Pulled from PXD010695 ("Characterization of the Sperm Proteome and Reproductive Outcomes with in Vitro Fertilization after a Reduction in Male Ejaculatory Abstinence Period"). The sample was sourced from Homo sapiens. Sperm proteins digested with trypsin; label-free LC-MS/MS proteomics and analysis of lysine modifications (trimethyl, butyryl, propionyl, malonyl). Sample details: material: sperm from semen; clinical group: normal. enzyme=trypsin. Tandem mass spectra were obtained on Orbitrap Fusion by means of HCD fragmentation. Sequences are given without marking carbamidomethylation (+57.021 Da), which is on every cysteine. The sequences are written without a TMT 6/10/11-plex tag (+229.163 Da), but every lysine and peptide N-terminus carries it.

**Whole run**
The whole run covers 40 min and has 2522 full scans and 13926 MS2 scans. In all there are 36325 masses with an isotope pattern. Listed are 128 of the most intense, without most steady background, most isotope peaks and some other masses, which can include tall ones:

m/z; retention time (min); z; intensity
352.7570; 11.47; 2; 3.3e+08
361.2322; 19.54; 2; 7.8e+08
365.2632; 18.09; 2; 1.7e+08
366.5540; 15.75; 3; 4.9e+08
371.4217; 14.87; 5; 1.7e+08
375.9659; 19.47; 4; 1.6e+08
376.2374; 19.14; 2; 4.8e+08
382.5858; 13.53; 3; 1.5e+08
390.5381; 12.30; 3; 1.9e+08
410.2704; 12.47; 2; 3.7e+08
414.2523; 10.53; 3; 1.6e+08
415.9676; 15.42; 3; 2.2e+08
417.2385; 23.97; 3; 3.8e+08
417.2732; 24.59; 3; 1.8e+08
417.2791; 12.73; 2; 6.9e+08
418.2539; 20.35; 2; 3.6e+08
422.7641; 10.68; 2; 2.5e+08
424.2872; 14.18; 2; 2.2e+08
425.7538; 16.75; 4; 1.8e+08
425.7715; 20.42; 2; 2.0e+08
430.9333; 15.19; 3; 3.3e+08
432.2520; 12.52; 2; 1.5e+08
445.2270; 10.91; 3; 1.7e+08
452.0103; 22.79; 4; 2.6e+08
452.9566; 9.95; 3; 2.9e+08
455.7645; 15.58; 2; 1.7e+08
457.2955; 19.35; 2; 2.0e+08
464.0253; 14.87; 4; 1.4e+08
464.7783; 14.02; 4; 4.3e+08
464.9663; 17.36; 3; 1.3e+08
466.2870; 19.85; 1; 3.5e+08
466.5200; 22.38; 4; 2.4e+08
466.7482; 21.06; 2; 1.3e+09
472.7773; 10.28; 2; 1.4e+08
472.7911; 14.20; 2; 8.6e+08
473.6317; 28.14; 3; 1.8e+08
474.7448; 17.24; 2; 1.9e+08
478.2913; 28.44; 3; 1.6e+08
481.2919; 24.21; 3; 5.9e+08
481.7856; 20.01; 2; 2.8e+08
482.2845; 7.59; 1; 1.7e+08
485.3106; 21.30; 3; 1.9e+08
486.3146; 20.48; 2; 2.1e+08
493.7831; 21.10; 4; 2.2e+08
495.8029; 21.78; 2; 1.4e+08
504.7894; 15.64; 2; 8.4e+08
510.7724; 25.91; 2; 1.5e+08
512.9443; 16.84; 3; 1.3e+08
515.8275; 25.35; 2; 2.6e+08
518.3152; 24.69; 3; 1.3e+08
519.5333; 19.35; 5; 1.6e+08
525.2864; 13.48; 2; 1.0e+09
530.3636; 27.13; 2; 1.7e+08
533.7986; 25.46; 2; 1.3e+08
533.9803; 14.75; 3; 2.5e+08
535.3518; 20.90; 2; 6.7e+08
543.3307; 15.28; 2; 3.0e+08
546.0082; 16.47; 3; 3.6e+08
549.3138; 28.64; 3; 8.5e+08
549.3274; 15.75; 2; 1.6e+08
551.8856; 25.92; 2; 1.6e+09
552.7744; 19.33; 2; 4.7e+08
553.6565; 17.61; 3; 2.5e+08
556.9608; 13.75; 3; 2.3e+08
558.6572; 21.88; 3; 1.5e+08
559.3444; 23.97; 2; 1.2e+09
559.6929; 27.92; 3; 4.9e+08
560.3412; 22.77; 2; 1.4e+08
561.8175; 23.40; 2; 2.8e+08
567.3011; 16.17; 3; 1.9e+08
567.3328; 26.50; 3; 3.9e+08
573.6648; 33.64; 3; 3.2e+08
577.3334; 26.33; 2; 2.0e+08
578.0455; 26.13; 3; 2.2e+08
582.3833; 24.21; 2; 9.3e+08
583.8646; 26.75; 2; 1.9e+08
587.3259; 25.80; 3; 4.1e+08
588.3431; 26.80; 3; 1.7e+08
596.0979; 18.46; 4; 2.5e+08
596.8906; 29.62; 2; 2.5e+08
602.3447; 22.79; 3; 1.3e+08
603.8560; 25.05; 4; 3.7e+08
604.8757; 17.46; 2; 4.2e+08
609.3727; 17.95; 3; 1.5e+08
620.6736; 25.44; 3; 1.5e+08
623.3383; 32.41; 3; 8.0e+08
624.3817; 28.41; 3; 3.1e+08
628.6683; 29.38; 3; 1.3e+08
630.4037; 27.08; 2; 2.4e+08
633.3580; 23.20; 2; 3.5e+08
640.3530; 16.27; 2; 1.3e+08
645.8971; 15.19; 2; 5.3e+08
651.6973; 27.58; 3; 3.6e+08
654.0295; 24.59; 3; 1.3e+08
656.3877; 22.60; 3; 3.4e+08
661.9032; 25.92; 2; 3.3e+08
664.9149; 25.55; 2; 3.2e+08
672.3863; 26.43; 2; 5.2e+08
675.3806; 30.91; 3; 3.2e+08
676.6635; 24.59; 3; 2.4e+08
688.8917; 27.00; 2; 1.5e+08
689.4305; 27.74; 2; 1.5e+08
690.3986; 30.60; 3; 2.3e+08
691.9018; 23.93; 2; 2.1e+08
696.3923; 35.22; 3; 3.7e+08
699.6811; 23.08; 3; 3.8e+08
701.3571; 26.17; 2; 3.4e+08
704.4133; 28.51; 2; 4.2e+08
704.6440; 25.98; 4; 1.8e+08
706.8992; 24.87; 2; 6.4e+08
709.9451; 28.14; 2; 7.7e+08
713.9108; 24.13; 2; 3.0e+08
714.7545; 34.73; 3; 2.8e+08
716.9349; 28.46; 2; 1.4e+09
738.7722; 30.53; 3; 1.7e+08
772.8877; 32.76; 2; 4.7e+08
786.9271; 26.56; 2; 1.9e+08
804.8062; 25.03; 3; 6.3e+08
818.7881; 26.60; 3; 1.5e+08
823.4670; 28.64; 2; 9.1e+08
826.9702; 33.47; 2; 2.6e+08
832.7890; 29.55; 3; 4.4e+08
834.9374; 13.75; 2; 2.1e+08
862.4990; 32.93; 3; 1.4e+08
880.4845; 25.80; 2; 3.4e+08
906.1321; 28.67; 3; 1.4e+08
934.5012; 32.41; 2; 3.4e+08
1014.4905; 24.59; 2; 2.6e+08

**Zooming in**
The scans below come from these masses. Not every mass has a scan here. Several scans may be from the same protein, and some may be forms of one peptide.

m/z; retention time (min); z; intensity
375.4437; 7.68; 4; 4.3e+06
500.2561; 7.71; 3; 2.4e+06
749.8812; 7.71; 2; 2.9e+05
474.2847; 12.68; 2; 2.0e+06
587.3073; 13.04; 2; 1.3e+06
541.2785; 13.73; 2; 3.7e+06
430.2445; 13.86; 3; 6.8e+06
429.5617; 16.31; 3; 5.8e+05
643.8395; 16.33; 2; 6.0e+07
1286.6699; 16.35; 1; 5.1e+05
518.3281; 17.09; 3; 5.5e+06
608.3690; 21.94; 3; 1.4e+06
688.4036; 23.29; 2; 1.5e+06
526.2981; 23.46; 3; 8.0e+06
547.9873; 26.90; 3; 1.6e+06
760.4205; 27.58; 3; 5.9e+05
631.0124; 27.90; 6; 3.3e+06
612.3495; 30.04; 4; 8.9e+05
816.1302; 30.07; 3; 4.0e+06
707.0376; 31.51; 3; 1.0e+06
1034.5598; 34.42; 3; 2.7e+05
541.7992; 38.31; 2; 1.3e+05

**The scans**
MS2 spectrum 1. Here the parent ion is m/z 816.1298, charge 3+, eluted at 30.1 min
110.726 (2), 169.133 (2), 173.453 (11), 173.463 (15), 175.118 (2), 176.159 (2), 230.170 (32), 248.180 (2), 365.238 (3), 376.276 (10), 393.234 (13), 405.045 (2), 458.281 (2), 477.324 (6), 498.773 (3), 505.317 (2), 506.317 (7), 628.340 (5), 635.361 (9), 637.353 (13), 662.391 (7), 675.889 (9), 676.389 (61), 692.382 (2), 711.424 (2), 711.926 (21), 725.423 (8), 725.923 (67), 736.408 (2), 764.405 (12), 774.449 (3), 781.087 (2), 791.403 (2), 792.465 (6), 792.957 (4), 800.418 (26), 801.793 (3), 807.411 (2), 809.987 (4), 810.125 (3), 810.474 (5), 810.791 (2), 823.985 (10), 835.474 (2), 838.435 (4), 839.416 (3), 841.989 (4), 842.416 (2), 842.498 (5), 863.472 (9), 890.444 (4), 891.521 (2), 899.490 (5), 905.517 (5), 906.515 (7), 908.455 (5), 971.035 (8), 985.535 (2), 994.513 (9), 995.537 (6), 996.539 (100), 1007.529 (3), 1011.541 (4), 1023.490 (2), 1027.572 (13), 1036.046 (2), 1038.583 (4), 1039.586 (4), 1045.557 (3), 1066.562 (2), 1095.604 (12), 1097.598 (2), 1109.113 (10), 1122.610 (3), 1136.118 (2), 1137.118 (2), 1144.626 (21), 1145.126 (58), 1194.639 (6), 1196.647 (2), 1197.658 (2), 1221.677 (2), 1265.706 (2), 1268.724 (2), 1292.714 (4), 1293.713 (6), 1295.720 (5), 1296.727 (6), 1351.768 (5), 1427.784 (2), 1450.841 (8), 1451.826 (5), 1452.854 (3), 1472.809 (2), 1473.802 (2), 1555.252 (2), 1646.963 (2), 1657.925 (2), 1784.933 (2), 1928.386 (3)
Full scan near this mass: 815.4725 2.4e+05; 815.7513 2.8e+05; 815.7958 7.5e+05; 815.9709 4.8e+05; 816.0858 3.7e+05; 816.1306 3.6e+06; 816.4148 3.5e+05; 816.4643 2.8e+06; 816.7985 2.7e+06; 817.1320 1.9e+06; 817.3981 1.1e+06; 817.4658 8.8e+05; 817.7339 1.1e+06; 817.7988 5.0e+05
Peak labels: y1 +K (376.276) | y2 +T (477.324) | y3 +C (637.353) | y4 +Y (800.418) | y5 +V (899.490) | y6 +P (996.539) | y6++ (498.773) | y7 +V (1095.604) | y8 +K (1452.854) | y10++ +VM (841.989) | y11++ +E (906.515) | y12++ +E (971.035) | y13++ +L (1027.572) | b1 +Y (393.234) | b2 +L (506.317) | b3 +E (635.361) | b4 +E (764.405) | b5 +V (863.472) | b6 +M (994.513) | b7 +K (1351.768) | b7++ (676.389) | b8 +V (1450.841) | b8++ (725.923) | b9++ +P (774.449) | b10 +V (1646.963) | b10++ (823.985) | b11++ +Y (905.517) | b12++ +C (985.535) | b13++ +T (1036.046) | a1 (365.238) | a4 (736.408) | a5 (835.474) | precursor-H2O+++ (810.125) | cleaved tag (230.170) | y10++ 13C (842.498)
Matches:
- YLEEVMKVPVYCTK (prob. 99%)
From: Phosphoacetylglucosamine mutase (PGM3, O95394)

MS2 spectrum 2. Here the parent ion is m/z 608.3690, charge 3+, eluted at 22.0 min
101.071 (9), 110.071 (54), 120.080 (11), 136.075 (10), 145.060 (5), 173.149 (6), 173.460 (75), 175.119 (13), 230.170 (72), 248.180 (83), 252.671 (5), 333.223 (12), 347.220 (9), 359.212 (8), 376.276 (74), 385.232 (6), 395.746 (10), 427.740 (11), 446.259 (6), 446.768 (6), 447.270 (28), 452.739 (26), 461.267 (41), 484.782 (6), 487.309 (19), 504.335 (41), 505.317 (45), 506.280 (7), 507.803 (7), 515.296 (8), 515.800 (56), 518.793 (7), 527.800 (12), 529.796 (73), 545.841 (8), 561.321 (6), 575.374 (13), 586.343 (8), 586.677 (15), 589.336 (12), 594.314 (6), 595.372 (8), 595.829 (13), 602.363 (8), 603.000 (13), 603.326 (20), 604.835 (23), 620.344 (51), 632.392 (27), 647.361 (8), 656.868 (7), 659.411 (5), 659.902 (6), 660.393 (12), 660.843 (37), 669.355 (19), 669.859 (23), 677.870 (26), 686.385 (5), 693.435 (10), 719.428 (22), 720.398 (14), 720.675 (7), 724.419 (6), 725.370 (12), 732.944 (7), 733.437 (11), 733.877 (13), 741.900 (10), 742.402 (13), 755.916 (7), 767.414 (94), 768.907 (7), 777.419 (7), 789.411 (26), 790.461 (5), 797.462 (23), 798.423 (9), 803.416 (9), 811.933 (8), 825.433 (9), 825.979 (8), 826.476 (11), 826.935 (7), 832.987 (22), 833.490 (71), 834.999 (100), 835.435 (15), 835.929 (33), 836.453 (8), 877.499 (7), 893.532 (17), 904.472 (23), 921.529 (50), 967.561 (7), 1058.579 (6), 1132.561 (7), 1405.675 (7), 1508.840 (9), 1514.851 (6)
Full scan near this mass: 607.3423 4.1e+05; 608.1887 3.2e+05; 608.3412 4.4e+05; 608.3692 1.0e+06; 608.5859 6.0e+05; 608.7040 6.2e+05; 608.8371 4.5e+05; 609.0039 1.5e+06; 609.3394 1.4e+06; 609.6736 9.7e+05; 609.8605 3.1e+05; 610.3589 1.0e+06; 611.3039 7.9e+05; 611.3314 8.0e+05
Peak labels: y1 +K (376.276) | y2 +E (505.317) | y4 +VE (733.437) | y7++ +VQK (659.411) | y8++ +F (732.944) | b1 +E (359.212) | b2 +F (506.280) | b5++ +VQK (545.841) | b6++ +V (595.372) | b7++ +E (659.902) | b8++ +E (724.419) | y2-H2O (487.309) | precursor-H2O+++ (602.363) | immonium Q (101.071) | immonium F (120.080) | cleaved tag (230.170)
Matches:
- EFVQKVEEK (prob. 90%)
From: Choline-phosphate cytidylyltransferase A (PCYT1A, P49585)

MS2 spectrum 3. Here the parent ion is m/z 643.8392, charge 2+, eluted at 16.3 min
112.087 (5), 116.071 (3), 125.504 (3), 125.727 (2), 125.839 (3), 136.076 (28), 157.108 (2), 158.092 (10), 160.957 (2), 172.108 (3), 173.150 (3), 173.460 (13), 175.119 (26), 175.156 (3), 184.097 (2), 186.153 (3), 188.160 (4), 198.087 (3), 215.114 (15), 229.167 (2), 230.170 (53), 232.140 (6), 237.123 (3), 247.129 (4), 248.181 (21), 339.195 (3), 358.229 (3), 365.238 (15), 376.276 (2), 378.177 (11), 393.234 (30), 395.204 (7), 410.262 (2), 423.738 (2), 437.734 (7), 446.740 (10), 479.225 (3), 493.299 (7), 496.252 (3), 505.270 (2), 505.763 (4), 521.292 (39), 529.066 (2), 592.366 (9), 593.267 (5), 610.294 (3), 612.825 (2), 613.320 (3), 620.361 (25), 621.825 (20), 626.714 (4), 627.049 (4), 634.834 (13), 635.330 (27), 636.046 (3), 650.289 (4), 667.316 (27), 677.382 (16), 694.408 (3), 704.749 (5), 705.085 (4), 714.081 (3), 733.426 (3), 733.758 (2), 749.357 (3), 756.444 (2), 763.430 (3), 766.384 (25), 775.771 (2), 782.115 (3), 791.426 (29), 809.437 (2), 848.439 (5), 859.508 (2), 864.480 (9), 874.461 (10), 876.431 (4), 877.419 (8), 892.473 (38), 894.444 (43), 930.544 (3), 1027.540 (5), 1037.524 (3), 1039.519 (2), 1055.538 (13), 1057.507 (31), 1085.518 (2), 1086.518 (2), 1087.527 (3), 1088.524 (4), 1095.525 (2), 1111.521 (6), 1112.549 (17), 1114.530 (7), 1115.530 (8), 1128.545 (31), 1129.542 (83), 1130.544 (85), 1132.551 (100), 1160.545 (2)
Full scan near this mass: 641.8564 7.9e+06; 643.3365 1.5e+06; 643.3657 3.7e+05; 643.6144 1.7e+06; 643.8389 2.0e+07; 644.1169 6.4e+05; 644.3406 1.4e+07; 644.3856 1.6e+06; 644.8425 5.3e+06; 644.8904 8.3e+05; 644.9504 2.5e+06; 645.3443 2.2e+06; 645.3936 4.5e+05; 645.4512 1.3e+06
Peak labels: y1 +R (175.119) | y2 +G (232.140) | y3 +Y (395.204) | y4 +T (496.252) | y5 +N (610.294) | y6 +G (667.316) | y7 +V (766.384) | y8 +Q (894.444) | b1 +Y (393.234) | b2 +Q (521.292) | b3 +V (620.361) | b4 +G (677.382) | b5 +N (791.426) | b6 +T (892.473) | b7 +Y (1055.538) | b8 +G (1112.549) | y1-H2O (157.108) | y1-NH3 (158.092) | y2-NH3 (215.114) | y3-NH3 (378.177) | y4-NH3 (479.225) | y5-NH3 (593.267) | y6-NH3 (650.289) | y7-NH3 (749.357) | y8-H2O (876.431) | y8-NH3 (877.419) | b6-H2O (874.461) | b7-H2O (1037.524) | b8-NH3 (1095.525) | a1 (365.238) | a2 (493.299) | a3 (592.366) | a5 (763.430) | a6 (864.480) | a7 (1027.540) | precursor-H2O++ (634.834) | precursor-NH3++ (635.330) | immonium R-NH3 (112.087) | immonium Y (136.076) | cleaved tag (230.170)
Matches:
- YQVGNTYGR (prob. 99%)
From: Ciliary microtubule inner protein 2A (CIMIP2A, Q6J272)

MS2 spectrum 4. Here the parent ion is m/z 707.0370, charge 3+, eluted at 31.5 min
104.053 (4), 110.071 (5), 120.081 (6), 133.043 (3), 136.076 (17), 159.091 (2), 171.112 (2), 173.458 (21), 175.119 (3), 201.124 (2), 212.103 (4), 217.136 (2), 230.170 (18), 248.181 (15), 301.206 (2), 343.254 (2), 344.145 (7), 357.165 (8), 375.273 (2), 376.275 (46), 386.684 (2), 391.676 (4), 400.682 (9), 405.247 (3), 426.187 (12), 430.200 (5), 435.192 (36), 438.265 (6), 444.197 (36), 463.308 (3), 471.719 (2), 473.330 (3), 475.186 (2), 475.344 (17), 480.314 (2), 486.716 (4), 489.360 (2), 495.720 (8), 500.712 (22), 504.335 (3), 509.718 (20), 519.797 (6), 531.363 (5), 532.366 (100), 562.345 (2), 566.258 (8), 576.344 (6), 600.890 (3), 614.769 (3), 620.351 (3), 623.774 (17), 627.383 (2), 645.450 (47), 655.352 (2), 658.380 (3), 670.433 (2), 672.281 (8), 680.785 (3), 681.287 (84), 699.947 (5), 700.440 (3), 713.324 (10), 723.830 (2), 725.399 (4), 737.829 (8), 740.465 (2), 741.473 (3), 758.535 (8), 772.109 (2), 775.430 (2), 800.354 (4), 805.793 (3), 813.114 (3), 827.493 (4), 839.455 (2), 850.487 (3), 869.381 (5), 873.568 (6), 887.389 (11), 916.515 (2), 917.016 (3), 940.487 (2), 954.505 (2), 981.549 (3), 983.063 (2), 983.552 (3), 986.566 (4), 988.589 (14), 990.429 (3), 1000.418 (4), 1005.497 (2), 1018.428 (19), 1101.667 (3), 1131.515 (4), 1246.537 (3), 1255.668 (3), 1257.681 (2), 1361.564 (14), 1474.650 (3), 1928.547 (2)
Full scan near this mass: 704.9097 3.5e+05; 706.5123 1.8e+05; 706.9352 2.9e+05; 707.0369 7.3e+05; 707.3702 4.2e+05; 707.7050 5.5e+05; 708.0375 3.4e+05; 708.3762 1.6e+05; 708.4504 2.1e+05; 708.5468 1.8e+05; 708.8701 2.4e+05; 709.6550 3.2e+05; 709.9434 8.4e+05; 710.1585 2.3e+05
Peak labels: y1 +K (376.275) | y2 +V (475.344) | y3 +G (532.366) | y4 +L (645.450) | y5 +L (758.535) | y6 +D (873.568) | y7 +D (988.589) | y8 +I (1101.667) | b1 +A (301.206) | b2 +H (438.265) | b4 +CD (713.324) | b4++ (357.165) | b5 +S (800.354) | b5++ (400.682) | b6 +S (887.389) | b6++ (444.197) | b7 +M (1018.428) | b7++ (509.718) | b8 +I (1131.515) | b8++ (566.258) | b9 +D (1246.537) | b9++ (623.774) | b10 +D (1361.564) | b10++ (681.287) | b11 +L (1474.650) | b11++ (737.829) | b5-H2O++ (391.676) | b6-H2O (869.381) | b6-H2O++ (435.192) | b7-H2O (1000.418) | b7-H2O++ (500.712) | b9-H2O++ (614.769) | b10-H2O++ (672.281) | a7 (990.429) | internal LG (171.112) | internal IDD (344.145) | internal MIDD (475.186) | immonium M (104.053) | immonium H (110.071) | immonium C(cam) (133.043) | cleaved tag (230.170)
Matches:
- AHCDSSMIDDLLGVK (prob. 99%)
From: Outer dynein arm-docking complex subunit 1 (ODAD1, Q96M63)

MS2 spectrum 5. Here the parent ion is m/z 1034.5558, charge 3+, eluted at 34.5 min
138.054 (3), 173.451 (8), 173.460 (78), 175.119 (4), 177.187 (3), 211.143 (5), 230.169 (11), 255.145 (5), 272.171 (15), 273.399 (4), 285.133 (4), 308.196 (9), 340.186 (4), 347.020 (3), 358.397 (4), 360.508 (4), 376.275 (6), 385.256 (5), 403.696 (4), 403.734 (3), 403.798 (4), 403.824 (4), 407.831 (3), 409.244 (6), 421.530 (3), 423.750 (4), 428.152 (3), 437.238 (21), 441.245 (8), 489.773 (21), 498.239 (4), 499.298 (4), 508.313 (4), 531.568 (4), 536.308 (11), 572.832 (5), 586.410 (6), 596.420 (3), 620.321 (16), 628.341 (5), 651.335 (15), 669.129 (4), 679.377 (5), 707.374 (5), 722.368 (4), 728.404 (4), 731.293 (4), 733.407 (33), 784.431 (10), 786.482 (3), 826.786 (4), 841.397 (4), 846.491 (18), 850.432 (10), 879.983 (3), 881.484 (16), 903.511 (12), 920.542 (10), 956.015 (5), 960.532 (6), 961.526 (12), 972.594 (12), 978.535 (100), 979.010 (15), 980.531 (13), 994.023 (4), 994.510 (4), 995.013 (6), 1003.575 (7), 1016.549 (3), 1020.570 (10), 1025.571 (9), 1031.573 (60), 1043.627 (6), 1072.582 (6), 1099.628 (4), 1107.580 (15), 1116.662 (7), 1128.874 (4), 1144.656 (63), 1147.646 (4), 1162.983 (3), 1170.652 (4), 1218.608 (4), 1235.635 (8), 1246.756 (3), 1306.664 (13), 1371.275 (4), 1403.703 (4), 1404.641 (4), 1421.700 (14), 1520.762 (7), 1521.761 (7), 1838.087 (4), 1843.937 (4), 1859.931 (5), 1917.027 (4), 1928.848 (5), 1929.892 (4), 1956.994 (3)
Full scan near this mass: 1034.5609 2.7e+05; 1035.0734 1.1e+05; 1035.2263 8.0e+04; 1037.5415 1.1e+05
Peak labels: y1 +R (175.119) | y2 +P (272.171) | y3 +I (385.256) | y4 +N (499.298) | y5 +E (628.341) | y7 +GV (784.431) | y8 +P (881.484) | y8++ (441.245) | y9 +P (978.535) | y9++ (489.773) | y10 +E (1107.580) | y11 +Q (1235.635) | y12 +A (1306.664) | y13 +D (1421.700) | y14 +V (1520.762) | y17 +PLE (1859.931) | y18 +P (1956.994) | y18++ (979.010) | b3 +NFE (620.321) | b4 +I (733.407) | b5 +L (846.491) | b6 +G (903.511) | b7 +Q (1031.573) | b8 +L (1144.656) | y2-NH3 (255.145) | y9-H2O (960.532) | y11-NH3 (1218.608) | a7 (1003.575) | a8 (1116.662) | internal LP (211.143) | internal LPP (308.196) | internal PLE (340.186) | internal PPLE (437.238) | internal PPLEV (536.308) | internal PPLEVD (651.335) | cleaved tag (230.169) | y14 13C (1521.761)
Matches:
- NFEILGQLPPLEVDAQEPPGVENIPR via the M+1 peak (prob. 99%)
From: Ciliary microtubule inner protein 2A (CIMIP2A, Q6J272)

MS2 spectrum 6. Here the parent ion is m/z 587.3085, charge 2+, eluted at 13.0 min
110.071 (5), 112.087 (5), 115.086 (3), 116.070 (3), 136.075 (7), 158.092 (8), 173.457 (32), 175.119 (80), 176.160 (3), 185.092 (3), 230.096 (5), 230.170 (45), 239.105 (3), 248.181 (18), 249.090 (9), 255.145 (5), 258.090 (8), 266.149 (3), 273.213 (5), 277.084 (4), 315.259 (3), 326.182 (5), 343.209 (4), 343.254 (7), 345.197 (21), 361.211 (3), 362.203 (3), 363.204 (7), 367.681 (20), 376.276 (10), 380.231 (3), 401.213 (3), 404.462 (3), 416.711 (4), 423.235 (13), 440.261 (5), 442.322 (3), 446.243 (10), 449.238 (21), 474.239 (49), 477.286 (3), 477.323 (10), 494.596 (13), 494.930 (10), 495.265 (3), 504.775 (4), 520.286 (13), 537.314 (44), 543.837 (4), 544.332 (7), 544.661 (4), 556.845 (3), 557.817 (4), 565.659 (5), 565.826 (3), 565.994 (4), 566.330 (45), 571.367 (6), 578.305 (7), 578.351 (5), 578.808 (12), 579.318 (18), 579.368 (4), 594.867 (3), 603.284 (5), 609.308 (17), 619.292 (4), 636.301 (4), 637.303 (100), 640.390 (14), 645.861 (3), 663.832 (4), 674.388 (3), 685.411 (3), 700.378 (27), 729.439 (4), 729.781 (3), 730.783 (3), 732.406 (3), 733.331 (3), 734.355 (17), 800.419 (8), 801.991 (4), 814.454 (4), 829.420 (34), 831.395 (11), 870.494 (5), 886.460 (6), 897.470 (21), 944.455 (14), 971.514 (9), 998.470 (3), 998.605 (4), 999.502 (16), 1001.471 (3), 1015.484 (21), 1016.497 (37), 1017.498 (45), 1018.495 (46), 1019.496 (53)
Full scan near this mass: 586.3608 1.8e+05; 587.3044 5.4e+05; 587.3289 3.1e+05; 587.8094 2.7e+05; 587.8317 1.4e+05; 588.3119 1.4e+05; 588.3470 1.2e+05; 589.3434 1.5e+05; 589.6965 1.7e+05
Peak labels: y1 +R (175.119) | y3 +PA (343.209) | y4 +P (440.261) | y5 +P (537.314) | y6 +Y (700.378) | y7 +E (829.420) | b1 +D (345.197) | b2 +E (474.239) | b3 +Y (637.303) | b4 +P (734.355) | b7 +PPA (999.502) | y1-NH3 (158.092) | y3-NH3 (326.182) | y4-NH3 (423.235) | y5-NH3 (520.286) | b3-H2O (619.292) | a2 (446.243) | a3 (609.308) | precursor-H2O++ (578.305) | internal PPA (266.149) | internal PPPA (363.204) | immonium R-NH3 (112.087) | immonium Y (136.075) | cleaved tag (230.170)
Matches:
- DEYPPPAR (prob. 99%)
From: Ciliary microtubule inner protein 2A (CIMIP2A, Q6J272)
Probably mixed in: IVENGQER, charge 2, m/z 587.32; its peaks: b2 (442.322) | b3 (571.367) | y5 (603.284) | b4 (685.411) | y7 (831.395)

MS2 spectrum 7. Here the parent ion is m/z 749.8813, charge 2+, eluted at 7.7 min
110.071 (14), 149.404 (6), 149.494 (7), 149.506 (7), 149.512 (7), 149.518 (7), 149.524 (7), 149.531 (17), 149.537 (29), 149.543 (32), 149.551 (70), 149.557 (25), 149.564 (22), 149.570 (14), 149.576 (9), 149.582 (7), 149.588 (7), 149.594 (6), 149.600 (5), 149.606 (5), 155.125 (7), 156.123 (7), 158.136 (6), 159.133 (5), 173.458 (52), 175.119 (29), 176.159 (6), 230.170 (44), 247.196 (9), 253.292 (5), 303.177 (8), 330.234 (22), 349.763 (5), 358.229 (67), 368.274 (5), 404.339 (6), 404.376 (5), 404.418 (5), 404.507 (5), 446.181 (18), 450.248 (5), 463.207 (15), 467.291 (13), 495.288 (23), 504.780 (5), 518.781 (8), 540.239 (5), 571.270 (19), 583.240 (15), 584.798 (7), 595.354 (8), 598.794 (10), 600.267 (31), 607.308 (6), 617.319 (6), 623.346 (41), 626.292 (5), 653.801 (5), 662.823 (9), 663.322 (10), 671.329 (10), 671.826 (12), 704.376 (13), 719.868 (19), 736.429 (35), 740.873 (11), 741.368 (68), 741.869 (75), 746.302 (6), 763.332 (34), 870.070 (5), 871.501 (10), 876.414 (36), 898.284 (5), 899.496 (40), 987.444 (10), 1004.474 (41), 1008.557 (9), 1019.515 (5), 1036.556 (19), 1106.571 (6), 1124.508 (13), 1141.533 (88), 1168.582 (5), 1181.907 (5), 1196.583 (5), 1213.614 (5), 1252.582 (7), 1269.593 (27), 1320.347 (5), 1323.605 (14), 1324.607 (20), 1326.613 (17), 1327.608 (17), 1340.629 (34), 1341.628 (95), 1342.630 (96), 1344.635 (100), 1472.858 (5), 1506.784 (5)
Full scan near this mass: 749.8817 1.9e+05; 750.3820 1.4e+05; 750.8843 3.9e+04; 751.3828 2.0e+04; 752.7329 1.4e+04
Peak labels: y1 +R (175.119) | y2 +Q (303.177) | y3 +C (463.207) | y4 +H (600.267) | y5 +Y (763.332) | y6 +L (876.414) | y7 +Q (1004.474) | y8 +H (1141.533) | y8++ (571.270) | b1 +Q (358.229) | b2 +H (495.288) | b3 +Q (623.346) | b4 +L (736.429) | b5 +Y (899.496) | b5++ (450.248) | b6 +H (1036.556) | b6++ (518.781) | b7 +C (1196.583) | b7++ (598.794) | b8++ +Q (662.823) | y3-NH3 (446.181) | y4-NH3 (583.240) | y5-NH3 (746.302) | y7-NH3 (987.444) | y8-NH3 (1124.508) | a1 (330.234) | a2 (467.291) | a3 (595.354) | a5 (871.501) | a6 (1008.557) | a7 (1168.582) | precursor-H2O++ (740.873) | precursor-NH3++ (741.368) | immonium H (110.071) | cleaved tag (230.170) | b8++ 13C (663.322) | precursor-NH3++ 13C (741.869)
Matches:
- QHQLYHCQR (prob. 99%)
From: Ciliary microtubule inner protein 2A (CIMIP2A, Q6J272)

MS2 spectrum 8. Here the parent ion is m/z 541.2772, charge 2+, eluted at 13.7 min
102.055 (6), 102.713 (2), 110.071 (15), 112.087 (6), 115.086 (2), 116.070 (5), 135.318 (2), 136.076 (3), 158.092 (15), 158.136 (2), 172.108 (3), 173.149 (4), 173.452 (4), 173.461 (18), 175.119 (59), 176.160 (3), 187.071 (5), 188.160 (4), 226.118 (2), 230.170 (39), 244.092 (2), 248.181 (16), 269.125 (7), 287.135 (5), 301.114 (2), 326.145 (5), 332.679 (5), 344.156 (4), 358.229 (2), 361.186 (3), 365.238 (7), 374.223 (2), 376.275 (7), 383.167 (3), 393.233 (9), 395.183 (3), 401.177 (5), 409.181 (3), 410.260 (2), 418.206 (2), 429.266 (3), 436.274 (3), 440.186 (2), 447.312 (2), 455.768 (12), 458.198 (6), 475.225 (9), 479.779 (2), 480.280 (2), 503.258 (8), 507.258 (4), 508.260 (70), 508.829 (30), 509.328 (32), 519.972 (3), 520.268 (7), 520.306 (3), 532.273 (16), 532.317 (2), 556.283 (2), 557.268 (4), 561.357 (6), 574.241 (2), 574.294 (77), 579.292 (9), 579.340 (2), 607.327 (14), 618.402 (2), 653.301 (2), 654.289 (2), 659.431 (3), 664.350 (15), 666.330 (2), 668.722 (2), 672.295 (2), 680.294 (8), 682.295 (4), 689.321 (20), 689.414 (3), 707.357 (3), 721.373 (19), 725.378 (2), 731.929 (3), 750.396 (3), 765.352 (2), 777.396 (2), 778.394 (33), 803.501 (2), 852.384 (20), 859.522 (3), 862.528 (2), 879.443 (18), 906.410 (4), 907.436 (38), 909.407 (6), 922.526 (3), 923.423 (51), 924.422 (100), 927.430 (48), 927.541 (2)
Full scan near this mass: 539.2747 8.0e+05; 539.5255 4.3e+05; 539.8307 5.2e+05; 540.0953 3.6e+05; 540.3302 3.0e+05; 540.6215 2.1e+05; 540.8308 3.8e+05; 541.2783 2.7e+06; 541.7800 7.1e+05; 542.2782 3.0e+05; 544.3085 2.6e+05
Peak labels: y1 +R (175.119) | y3 +GE (361.186) | y4 +G (418.206) | y5 +G (475.225) | y6 +V (574.294) | y7 +D (689.321) | b1 +Y (393.233) | b2 +D (508.260) | b3 +V (607.327) | b4 +G (664.350) | b5 +G (721.373) | b6 +G (778.394) | b7 +E (907.436) | y1-NH3 (158.092) | y2-NH3 (287.135) | y3-NH3 (344.156) | y4-NH3 (401.177) | y5-NH3 (458.198) | y6-H2O (556.283) | y6-NH3 (557.268) | y7-NH3 (672.295) | a1 (365.238) | a6 (750.396) | a7 (879.443) | precursor-H2O++ (532.273) | internal GE (187.071) | internal GGE (244.092) | internal GGGE (301.114) | immonium E (102.055) | immonium R-NH3 (112.087) | immonium Y (136.076) | cleaved tag (230.170)
Matches:
- YDVGGGER (prob. 99%)
From: Tyrosine-protein phosphatase non-receptor type 11 (PTPN11, Q06124)

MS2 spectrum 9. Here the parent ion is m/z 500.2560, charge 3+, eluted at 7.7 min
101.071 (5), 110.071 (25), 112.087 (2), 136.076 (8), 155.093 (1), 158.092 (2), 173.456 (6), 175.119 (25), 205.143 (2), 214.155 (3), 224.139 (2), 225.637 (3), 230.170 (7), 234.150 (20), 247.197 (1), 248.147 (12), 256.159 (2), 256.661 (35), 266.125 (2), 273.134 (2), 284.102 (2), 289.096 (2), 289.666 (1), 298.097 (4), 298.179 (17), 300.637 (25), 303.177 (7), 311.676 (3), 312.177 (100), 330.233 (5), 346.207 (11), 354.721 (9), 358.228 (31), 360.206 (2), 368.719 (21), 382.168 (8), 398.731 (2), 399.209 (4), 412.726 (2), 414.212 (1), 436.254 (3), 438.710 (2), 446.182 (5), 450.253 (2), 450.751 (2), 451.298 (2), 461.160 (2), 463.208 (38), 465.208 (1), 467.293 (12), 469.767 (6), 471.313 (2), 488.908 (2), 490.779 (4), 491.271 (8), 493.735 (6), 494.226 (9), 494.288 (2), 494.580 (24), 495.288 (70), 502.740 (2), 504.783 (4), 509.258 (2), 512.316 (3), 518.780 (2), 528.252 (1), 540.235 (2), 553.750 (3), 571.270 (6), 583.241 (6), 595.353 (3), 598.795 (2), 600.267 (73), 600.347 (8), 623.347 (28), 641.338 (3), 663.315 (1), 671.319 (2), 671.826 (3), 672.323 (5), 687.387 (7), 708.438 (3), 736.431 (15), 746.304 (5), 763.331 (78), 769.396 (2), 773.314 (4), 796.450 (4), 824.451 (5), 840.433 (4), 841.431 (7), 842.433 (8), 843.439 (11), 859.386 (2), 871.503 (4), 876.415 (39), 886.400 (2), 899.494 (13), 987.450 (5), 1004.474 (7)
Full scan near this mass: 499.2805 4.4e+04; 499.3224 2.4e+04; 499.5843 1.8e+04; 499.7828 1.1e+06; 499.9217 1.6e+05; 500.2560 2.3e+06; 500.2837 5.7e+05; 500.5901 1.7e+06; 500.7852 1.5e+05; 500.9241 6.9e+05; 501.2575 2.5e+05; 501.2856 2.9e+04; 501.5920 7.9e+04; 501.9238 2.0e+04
The same neutral mass as scan 7, in a different charge state and at about the same time. The peaks in common include that scan's y1, y2, y3, y4, y5, y6, y7 and y8++.
Peak labels: y1 +R (175.119) | y2 +Q (303.177) | y3 +C (463.208) | y4 +H (600.267) | y4++ (300.637) | y5 +Y (763.331) | y5++ (382.168) | y6 +L (876.415) | y6++ (438.710) | y7 +Q (1004.474) | y7++ (502.740) | y8++ +H (571.270) | b1 +Q (358.228) | b2 +H (495.288) | b2++ (248.147) | b3 +Q (623.347) | b3++ (312.177) | b4 +L (736.431) | b4++ (368.719) | b5 +Y (899.494) | b5++ (450.253) | b6++ +H (518.780) | b7++ +C (598.795) | y1-NH3 (158.092) | y3-NH3 (446.182) | y4-NH3 (583.241) | y5-NH3 (746.304) | y6-NH3 (859.386) | y7-NH3 (987.450) | y7-NH3++ (494.226) | b4-NH3++ (360.206) | a1 (330.233) | a2 (467.293) | a3 (595.353) | a4 (708.438) | a5 (871.503) | precursor-NH3+++ (494.580) | internal HQ (266.125) | internal CQ (289.096) | internal HC (298.097) | internal LYH (414.212) | internal YHC (461.160) | immonium Q (101.071) | immonium H (110.071) | immonium R-NH3 (112.087) | immonium Y (136.076) | cleaved tag (230.170)
Matches:
- QHQLYHCQR (prob. 99%)
From: Ciliary microtubule inner protein 2A (CIMIP2A, Q6J272)

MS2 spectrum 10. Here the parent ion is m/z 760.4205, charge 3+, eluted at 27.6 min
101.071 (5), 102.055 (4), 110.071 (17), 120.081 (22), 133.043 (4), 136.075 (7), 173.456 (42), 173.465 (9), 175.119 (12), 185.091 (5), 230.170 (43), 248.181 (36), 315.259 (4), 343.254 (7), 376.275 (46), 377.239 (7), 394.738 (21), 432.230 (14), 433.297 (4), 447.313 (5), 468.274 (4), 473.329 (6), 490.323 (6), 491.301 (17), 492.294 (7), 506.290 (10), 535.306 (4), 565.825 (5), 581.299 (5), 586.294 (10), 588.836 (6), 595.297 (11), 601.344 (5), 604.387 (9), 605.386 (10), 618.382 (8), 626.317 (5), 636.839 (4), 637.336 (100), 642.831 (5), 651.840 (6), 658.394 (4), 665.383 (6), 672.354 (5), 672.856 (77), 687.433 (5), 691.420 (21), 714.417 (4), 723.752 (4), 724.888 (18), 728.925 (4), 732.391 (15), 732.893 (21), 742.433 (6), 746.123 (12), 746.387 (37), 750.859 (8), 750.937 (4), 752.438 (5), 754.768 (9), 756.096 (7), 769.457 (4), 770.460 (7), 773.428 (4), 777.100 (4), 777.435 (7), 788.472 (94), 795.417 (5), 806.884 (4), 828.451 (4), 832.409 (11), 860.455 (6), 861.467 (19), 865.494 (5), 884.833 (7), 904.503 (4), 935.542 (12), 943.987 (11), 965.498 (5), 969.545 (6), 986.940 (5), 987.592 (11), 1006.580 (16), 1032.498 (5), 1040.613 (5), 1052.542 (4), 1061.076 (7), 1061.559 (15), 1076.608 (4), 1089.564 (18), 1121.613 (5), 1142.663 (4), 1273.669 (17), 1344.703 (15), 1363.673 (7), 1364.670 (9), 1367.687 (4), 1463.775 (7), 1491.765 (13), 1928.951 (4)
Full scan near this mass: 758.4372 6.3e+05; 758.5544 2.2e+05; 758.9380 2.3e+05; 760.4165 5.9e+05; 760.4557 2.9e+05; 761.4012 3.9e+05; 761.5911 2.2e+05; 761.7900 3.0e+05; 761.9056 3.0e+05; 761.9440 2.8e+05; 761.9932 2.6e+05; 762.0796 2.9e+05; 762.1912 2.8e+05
Peak labels: y1 +K (376.275) | y2 +D (491.301) | y3 +I (604.387) | y4 +S (691.420) | y5 +P (788.472) | y5++ (394.738) | y6 +F (935.542) | y6++ (468.274) | y7 +A (1006.580) | y8 +D (1121.613) | b4++ (506.290) | b6 +FD (1273.669) | b6++ (637.336) | b7 +A (1344.703) | b7++ (672.856) | b8 +F (1491.765) | b8++ (746.387) | y5-H2O (770.460) | a8 (1463.775) | internal PS (185.091) | immonium F (120.081) | immonium C(cam) (133.043) | immonium Y (136.075) | cleaved tag (230.170)
Matches:
- KTYCFDAFPSIDK (prob. 99%)
From: Alpha/beta hydrolase domain-containing protein 17C (ABHD17C, Q6PCB6)

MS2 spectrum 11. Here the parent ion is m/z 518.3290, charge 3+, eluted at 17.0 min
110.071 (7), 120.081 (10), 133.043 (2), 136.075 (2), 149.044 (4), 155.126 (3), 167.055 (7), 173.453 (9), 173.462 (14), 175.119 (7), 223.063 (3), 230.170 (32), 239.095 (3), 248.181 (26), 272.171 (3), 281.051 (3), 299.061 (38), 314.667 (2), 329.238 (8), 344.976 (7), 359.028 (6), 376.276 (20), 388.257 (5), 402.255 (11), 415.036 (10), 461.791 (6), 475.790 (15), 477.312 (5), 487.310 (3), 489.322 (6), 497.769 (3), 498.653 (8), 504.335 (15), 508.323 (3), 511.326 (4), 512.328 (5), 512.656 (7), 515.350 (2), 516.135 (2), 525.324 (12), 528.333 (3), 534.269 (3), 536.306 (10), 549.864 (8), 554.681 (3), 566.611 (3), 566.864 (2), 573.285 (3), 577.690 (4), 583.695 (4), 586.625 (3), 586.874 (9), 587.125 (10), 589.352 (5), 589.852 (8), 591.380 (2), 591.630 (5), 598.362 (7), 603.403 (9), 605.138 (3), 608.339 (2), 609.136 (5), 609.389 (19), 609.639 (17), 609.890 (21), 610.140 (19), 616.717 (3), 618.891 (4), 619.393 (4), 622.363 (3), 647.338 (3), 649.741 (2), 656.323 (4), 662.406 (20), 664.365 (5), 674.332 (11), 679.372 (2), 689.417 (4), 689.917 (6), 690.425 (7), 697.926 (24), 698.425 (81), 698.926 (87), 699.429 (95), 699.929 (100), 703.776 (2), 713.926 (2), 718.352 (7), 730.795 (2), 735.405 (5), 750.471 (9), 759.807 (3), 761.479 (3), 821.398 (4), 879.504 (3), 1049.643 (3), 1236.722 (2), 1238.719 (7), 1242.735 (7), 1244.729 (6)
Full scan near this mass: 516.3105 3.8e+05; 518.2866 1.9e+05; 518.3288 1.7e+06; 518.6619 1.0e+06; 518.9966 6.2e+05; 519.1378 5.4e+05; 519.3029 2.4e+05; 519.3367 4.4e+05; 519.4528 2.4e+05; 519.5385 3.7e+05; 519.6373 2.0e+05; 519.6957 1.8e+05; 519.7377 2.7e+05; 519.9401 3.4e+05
Peak labels: y1 +K (376.276) | y2 +Q (504.335) | y3 +V (603.403) | y4 +F (750.471) | y6++ +KE (618.891) | b3++ +SKE (402.255) | b4++ +F (475.790) | b5 +V (1049.643) | b5++ (525.324) | b6++ +Q (589.352) | y2-NH3 (487.310) | y6-H2O++ (609.890) | precursor-H2O+++ (512.328) | precursor-NH3+++ (512.656) | immonium F (120.081) | cleaved tag (230.170) | b6++ 13C (589.852) | y6++ 13C (619.393)
Matches:
- SKEFVQK (prob. 90%)
From: Choline-phosphate cytidylyltransferase A (PCYT1A, P49585)

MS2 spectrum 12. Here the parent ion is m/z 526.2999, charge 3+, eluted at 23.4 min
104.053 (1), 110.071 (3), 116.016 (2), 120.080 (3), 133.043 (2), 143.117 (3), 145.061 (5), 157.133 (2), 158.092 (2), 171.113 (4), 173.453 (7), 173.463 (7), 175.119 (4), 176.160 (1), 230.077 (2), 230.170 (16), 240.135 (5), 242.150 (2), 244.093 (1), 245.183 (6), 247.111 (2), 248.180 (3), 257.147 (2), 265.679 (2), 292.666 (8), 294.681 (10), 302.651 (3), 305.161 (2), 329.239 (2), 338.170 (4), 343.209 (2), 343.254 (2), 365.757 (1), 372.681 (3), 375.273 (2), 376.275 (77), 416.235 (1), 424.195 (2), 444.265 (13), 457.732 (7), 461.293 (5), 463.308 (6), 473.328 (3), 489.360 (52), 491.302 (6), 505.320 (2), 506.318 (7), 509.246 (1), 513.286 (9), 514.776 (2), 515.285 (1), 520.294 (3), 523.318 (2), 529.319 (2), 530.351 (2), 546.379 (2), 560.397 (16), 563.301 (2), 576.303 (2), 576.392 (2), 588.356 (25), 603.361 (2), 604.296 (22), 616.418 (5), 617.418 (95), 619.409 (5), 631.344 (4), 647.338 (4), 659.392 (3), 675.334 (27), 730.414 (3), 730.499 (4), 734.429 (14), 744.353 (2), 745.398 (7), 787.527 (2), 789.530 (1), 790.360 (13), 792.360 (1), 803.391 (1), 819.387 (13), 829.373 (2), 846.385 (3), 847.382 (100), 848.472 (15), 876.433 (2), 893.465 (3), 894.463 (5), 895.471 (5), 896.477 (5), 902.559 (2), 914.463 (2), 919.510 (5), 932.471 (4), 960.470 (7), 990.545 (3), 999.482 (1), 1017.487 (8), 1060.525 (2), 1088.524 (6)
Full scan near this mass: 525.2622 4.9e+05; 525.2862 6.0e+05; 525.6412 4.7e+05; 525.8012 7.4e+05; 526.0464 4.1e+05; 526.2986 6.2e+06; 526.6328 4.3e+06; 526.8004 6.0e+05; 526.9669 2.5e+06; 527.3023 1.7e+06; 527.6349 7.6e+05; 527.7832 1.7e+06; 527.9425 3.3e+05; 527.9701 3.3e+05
Peak labels: y1 +K (376.275) | y2 +L (489.360) | y2++ (245.183) | y3 +A (560.397) | y4 +G (617.418) | y5 +I (730.499) | y5++ (365.757) | y6 +G (787.527) | y7 +N(deam) (902.559) | b1 +V (329.239) | b2 +D (444.265) | b3 +C (604.296) | b4 +A (675.334) | b5 +N(deam) (790.360) | b6 +G (847.382) | b7 +I (960.470) | b8 +G (1017.487) | b9 +A (1088.524) | b6-H2O (829.373) | b8-H2O (999.482) | a3 (576.303) | a4 (647.338) | a6 (819.387) | a7 (932.471) | a9 (1060.525) | precursor-H2O+++ (520.294) | internal GI-CO (143.117) | internal GI (171.113) | internal IGA (242.150) | internal AN(deam)G (244.093) | immonium C(cam) (133.043) | cleaved tag (230.170)
Matches:
- VDCAN(deam)GIGALK (prob. 99%)
From: Phosphoacetylglucosamine mutase (PGM3, O95394)

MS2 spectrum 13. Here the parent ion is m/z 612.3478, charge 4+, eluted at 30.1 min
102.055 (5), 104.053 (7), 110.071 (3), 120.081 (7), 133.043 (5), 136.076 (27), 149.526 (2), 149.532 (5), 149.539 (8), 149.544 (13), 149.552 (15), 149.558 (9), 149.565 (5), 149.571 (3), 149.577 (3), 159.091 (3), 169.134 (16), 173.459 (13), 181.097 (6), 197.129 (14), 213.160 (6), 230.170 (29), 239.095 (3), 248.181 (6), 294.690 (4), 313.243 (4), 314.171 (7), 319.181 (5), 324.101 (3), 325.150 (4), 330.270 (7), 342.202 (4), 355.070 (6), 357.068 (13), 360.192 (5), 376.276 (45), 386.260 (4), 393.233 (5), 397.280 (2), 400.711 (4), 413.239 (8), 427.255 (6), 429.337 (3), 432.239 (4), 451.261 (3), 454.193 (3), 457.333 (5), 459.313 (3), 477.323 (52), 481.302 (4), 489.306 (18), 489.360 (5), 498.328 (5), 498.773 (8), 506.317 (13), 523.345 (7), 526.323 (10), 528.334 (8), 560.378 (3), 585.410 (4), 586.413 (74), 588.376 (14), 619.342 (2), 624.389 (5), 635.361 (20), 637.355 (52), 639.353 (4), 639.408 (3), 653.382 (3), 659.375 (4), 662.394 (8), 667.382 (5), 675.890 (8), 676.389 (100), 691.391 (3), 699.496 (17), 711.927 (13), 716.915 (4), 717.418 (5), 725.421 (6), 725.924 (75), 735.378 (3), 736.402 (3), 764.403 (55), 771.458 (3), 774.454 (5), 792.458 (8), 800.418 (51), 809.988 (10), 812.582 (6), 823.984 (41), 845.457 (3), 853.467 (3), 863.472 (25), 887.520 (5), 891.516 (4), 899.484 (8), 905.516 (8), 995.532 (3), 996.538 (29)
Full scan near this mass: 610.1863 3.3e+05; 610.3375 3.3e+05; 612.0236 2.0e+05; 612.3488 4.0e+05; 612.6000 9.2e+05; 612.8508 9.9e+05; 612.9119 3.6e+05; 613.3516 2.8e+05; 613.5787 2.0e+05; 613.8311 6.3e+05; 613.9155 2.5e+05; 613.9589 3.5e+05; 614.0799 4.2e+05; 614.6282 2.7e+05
The same neutral mass as scan 1, at another charge and at about the same time. Recurring here: scan 1's b11++, y1, y2, y3, y4, y5, y6 and y6++.
Peak labels: y1 +K (376.276) | y2 +T (477.323) | y3 +C (637.355) | y3++ (319.181) | y4 +Y (800.418) | y4++ (400.711) | y5 +V (899.484) | y6 +P (996.538) | y6++ (498.773) | y9++ +MKV (792.458) | b1 +Y (393.233) | b2 +L (506.317) | b3 +E (635.361) | b4 +E (764.403) | b5 +V (863.472) | b7++ +MK (676.389) | b8++ +V (725.924) | b9++ +P (774.454) | b10++ +V (823.984) | b11++ +Y (905.516) | y2-H2O (459.313) | y3-H2O (619.342) | b5-H2O (845.457) | b7-H2O++ (667.382) | b8-H2O++ (716.915) | internal VP-CO (169.134) | internal VP (197.129) | internal YC (324.101) | internal PVY (360.192) | internal KV-CO (429.337) | internal KV (457.333) | internal MK (489.306) | internal VMK (588.376) | internal EVMK (717.418) | immonium E (102.055) | immonium M (104.053) | immonium C(cam) (133.043) | immonium Y (136.076) | cleaved tag (230.170)
Matches:
- YLEEVMKVPVYCTK (prob. 99%)
From: Phosphoacetylglucosamine mutase (PGM3, O95394)

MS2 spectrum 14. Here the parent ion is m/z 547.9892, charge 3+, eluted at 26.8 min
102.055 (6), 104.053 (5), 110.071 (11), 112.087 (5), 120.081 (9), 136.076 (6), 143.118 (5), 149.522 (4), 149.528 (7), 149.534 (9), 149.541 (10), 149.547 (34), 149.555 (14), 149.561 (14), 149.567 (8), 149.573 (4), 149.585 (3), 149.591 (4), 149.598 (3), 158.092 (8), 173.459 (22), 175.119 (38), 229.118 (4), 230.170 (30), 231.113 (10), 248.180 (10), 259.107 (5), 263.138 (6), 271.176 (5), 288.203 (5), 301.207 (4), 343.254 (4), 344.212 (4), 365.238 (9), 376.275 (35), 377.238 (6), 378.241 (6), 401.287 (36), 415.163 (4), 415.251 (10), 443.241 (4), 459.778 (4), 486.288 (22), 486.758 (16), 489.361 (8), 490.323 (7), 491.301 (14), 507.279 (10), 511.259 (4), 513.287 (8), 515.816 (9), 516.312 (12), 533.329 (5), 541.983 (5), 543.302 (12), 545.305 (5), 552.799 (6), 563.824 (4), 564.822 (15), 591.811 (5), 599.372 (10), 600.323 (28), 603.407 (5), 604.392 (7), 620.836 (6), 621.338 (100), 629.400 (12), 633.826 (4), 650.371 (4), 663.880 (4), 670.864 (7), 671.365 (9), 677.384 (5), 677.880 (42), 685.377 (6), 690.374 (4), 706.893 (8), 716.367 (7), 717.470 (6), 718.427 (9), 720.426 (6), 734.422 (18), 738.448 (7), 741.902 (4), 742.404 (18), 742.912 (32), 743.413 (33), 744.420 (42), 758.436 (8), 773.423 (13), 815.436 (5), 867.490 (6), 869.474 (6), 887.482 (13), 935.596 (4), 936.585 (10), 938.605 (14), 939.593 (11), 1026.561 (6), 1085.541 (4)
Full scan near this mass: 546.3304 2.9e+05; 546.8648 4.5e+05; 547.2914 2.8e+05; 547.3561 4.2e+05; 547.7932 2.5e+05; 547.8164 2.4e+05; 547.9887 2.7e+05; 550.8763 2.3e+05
Peak labels: y1 +R (175.119) | y2 +L (288.203) | y3 +L (401.287) | y4 +D (516.312) | y5 +L (629.400) | y6 +E (758.436) | y7 +E (887.482) | b1 +N (344.212) | b2 +A (415.251) | b3 +A (486.288) | b4 +L (599.372) | b5++ +R (378.241) | b7++ +EE (507.279) | b8++ +L (563.824) | b9++ +D (621.338) | b10++ +L (677.880) | b11++ +L (734.422) | y1-NH3 (158.092) | y2-NH3 (271.176) | y7-H2O (869.474) | y8-NH3 (1026.561) | y8-H2O++ (513.287) | b5-NH3 (738.448) | b6-NH3 (867.490) | precursor-H2O+++ (541.983) | immonium E (102.055) | immonium R-NH3 (112.087) | cleaved tag (230.170)
Matches:
- NAALREELDLLR (prob. 99%)
From: Outer dynein arm-docking complex subunit 1 (ODAD1, Q96M63)

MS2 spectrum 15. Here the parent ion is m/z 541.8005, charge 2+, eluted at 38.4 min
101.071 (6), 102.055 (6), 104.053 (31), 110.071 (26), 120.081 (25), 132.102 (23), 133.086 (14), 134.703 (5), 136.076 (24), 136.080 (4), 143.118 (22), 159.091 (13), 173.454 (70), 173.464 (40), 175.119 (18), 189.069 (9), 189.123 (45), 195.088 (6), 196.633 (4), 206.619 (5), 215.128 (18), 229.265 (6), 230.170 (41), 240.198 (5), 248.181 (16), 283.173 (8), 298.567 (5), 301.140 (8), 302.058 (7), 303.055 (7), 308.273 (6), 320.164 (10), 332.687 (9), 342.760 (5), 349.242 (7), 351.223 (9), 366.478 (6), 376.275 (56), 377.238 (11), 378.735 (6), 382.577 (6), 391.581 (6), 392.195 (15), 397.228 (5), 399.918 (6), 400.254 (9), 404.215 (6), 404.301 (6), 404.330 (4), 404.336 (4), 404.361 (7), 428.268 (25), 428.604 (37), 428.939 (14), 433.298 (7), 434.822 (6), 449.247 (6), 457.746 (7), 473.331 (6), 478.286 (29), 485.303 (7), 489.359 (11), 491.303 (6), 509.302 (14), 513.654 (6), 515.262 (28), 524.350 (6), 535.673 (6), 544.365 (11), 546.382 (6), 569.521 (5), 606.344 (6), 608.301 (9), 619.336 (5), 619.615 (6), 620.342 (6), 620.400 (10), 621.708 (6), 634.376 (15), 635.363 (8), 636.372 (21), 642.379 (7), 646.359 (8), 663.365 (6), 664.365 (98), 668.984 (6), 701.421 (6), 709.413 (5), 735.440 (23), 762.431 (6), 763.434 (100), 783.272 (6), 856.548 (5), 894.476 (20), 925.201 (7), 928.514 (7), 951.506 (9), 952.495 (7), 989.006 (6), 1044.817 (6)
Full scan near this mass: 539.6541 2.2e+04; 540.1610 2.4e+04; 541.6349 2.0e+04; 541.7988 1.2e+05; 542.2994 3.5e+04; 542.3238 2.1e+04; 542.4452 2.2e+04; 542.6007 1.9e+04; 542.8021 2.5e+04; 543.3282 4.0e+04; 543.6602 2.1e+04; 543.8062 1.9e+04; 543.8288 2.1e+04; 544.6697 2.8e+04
Peak labels: y1 +L (132.102) | y2 +G (189.123) | y3 +M (320.164) | b1 +F (377.238) | b2 +T (478.286) | b3 +W (664.365) | b4 +V (763.434) | b5 +M (894.476) | b3-H2O (646.359) | a1 (349.242) | a3 (636.372) | a4 (735.440) | immonium M (104.053) | immonium F (120.081) | immonium W (159.091) | cleaved tag (230.170)
Matches:
- FTWVMGL (prob. 98%)
From: Ciliary microtubule inner protein 2A (CIMIP2A, Q6J272)

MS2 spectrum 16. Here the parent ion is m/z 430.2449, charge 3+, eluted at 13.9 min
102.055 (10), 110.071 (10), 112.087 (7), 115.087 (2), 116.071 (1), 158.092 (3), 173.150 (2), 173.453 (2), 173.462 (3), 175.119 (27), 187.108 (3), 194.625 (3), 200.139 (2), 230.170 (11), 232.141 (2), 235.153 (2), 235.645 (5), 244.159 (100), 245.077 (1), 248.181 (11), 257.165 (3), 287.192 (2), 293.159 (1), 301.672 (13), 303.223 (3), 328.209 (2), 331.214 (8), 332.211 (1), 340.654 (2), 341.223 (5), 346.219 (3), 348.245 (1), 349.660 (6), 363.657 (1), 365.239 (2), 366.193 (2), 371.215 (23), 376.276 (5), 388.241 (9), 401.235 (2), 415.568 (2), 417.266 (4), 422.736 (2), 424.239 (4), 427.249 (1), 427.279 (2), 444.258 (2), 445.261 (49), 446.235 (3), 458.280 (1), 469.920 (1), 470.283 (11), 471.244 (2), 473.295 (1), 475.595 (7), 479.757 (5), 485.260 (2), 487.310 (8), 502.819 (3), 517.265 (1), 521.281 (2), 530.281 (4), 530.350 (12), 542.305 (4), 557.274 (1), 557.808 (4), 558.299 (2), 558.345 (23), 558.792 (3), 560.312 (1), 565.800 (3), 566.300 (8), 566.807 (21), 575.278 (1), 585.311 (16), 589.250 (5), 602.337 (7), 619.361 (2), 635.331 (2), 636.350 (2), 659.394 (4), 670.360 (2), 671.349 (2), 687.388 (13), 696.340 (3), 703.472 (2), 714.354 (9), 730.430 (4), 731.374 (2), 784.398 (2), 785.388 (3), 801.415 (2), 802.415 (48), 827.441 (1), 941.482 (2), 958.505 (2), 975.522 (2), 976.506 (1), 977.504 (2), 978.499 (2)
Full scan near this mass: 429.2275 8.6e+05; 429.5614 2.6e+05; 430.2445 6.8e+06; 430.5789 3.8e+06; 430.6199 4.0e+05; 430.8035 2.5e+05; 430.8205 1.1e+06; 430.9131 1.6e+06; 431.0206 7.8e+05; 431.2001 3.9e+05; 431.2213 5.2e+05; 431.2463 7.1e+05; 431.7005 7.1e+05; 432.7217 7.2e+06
Peak labels: y1 +R (175.119) | y3 +GR (388.241) | y3++ (194.625) | y4 +V (487.310) | y4++ (244.159) | y5 +D (602.337) | y5++ (301.672) | y6 +E (731.374) | y6++ (366.193) | y7++ +L (422.736) | y8++ +N (479.757) | b2 +TN (445.261) | b3 +L (558.345) | b4 +E (687.388) | b5 +D (802.415) | b7 +VG (958.505) | b8++ +R (557.808) | y1-NH3 (158.092) | y3-NH3 (371.215) | y4-NH3 (470.283) | y4-NH3++ (235.645) | y5-NH3 (585.311) | y5-NH3++ (293.159) | y6-NH3 (714.354) | y7-NH3 (827.441) | y8-NH3++ (471.244) | b2-H2O (427.249) | b4-NH3 (670.360) | b5-H2O (784.398) | b5-NH3 (785.388) | b7-NH3 (941.482) | a1 (303.223) | a2 (417.266) | a3 (530.350) | a4 (659.394) | precursor-H2O+++ (424.239) | internal ED (245.077) | immonium E (102.055) | immonium R-NH3 (112.087) | cleaved tag (230.170)
Matches:
- TNLEDVGRR (prob. 99%)
From: Elongation factor Ts, mitochondrial (TSFM, P43897)

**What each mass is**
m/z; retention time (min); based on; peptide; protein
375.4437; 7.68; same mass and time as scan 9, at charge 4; QHQLYHCQR; CIMIP2A
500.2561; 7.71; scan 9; QHQLYHCQR; CIMIP2A
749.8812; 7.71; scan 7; QHQLYHCQR; CIMIP2A
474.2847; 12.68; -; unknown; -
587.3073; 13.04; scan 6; DEYPPPAR; CIMIP2A
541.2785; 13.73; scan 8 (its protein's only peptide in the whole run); YDVGGGER; PTPN11 (rests on one peptide)
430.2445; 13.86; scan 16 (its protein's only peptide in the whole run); TNLEDVGRR; TSFM (rests on one peptide)
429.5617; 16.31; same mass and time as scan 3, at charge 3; YQVGNTYGR; CIMIP2A
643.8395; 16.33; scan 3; YQVGNTYGR; CIMIP2A
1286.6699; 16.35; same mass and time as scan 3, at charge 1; YQVGNTYGR; CIMIP2A
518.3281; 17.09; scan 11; SKEFVQK; PCYT1A
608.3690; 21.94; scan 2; EFVQKVEEK; PCYT1A
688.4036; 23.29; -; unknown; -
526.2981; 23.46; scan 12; VDCAN(deam)GIGALK; PGM3
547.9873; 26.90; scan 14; NAALREELDLLR; ODAD1
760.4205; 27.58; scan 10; KTYCFDAFPSIDK; ABHD17C
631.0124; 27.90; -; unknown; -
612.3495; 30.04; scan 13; YLEEVMKVPVYCTK; PGM3
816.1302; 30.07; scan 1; YLEEVMKVPVYCTK; PGM3
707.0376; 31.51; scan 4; AHCDSSMIDDLLGVK; ODAD1
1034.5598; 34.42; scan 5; NFEILGQLPPLEVDAQEPPGVENIPR via the M+1 peak; CIMIP2A
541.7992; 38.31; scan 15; FTWVMGL; CIMIP2A

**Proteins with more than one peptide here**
- Scans 1, 12 and 13: 2 peptides of Phosphoacetylglucosamine mutase (PGM3, O95394). These scans cover residues 210-220 and 337-350 of its 542 residues.
- Scans 2 and 11: 2 peptides of Choline-phosphate cytidylyltransferase A (PCYT1A, P49585). These scans cover residues 260-270 of its 367 residues.
- Scans 3, 5, 6, 7, 9 and 15: 5 peptides of Ciliary microtubule inner protein 2A (CIMIP2A, Q6J272). These scans cover residues 29-37, 97-122, 172-188 and 226-232 of its 317 residues.
- Scans 4 and 14: 2 peptides of Outer dynein arm-docking complex subunit 1 (ODAD1, Q96M63). These scans cover residues 136-147 and 385-399 of its 670 residues.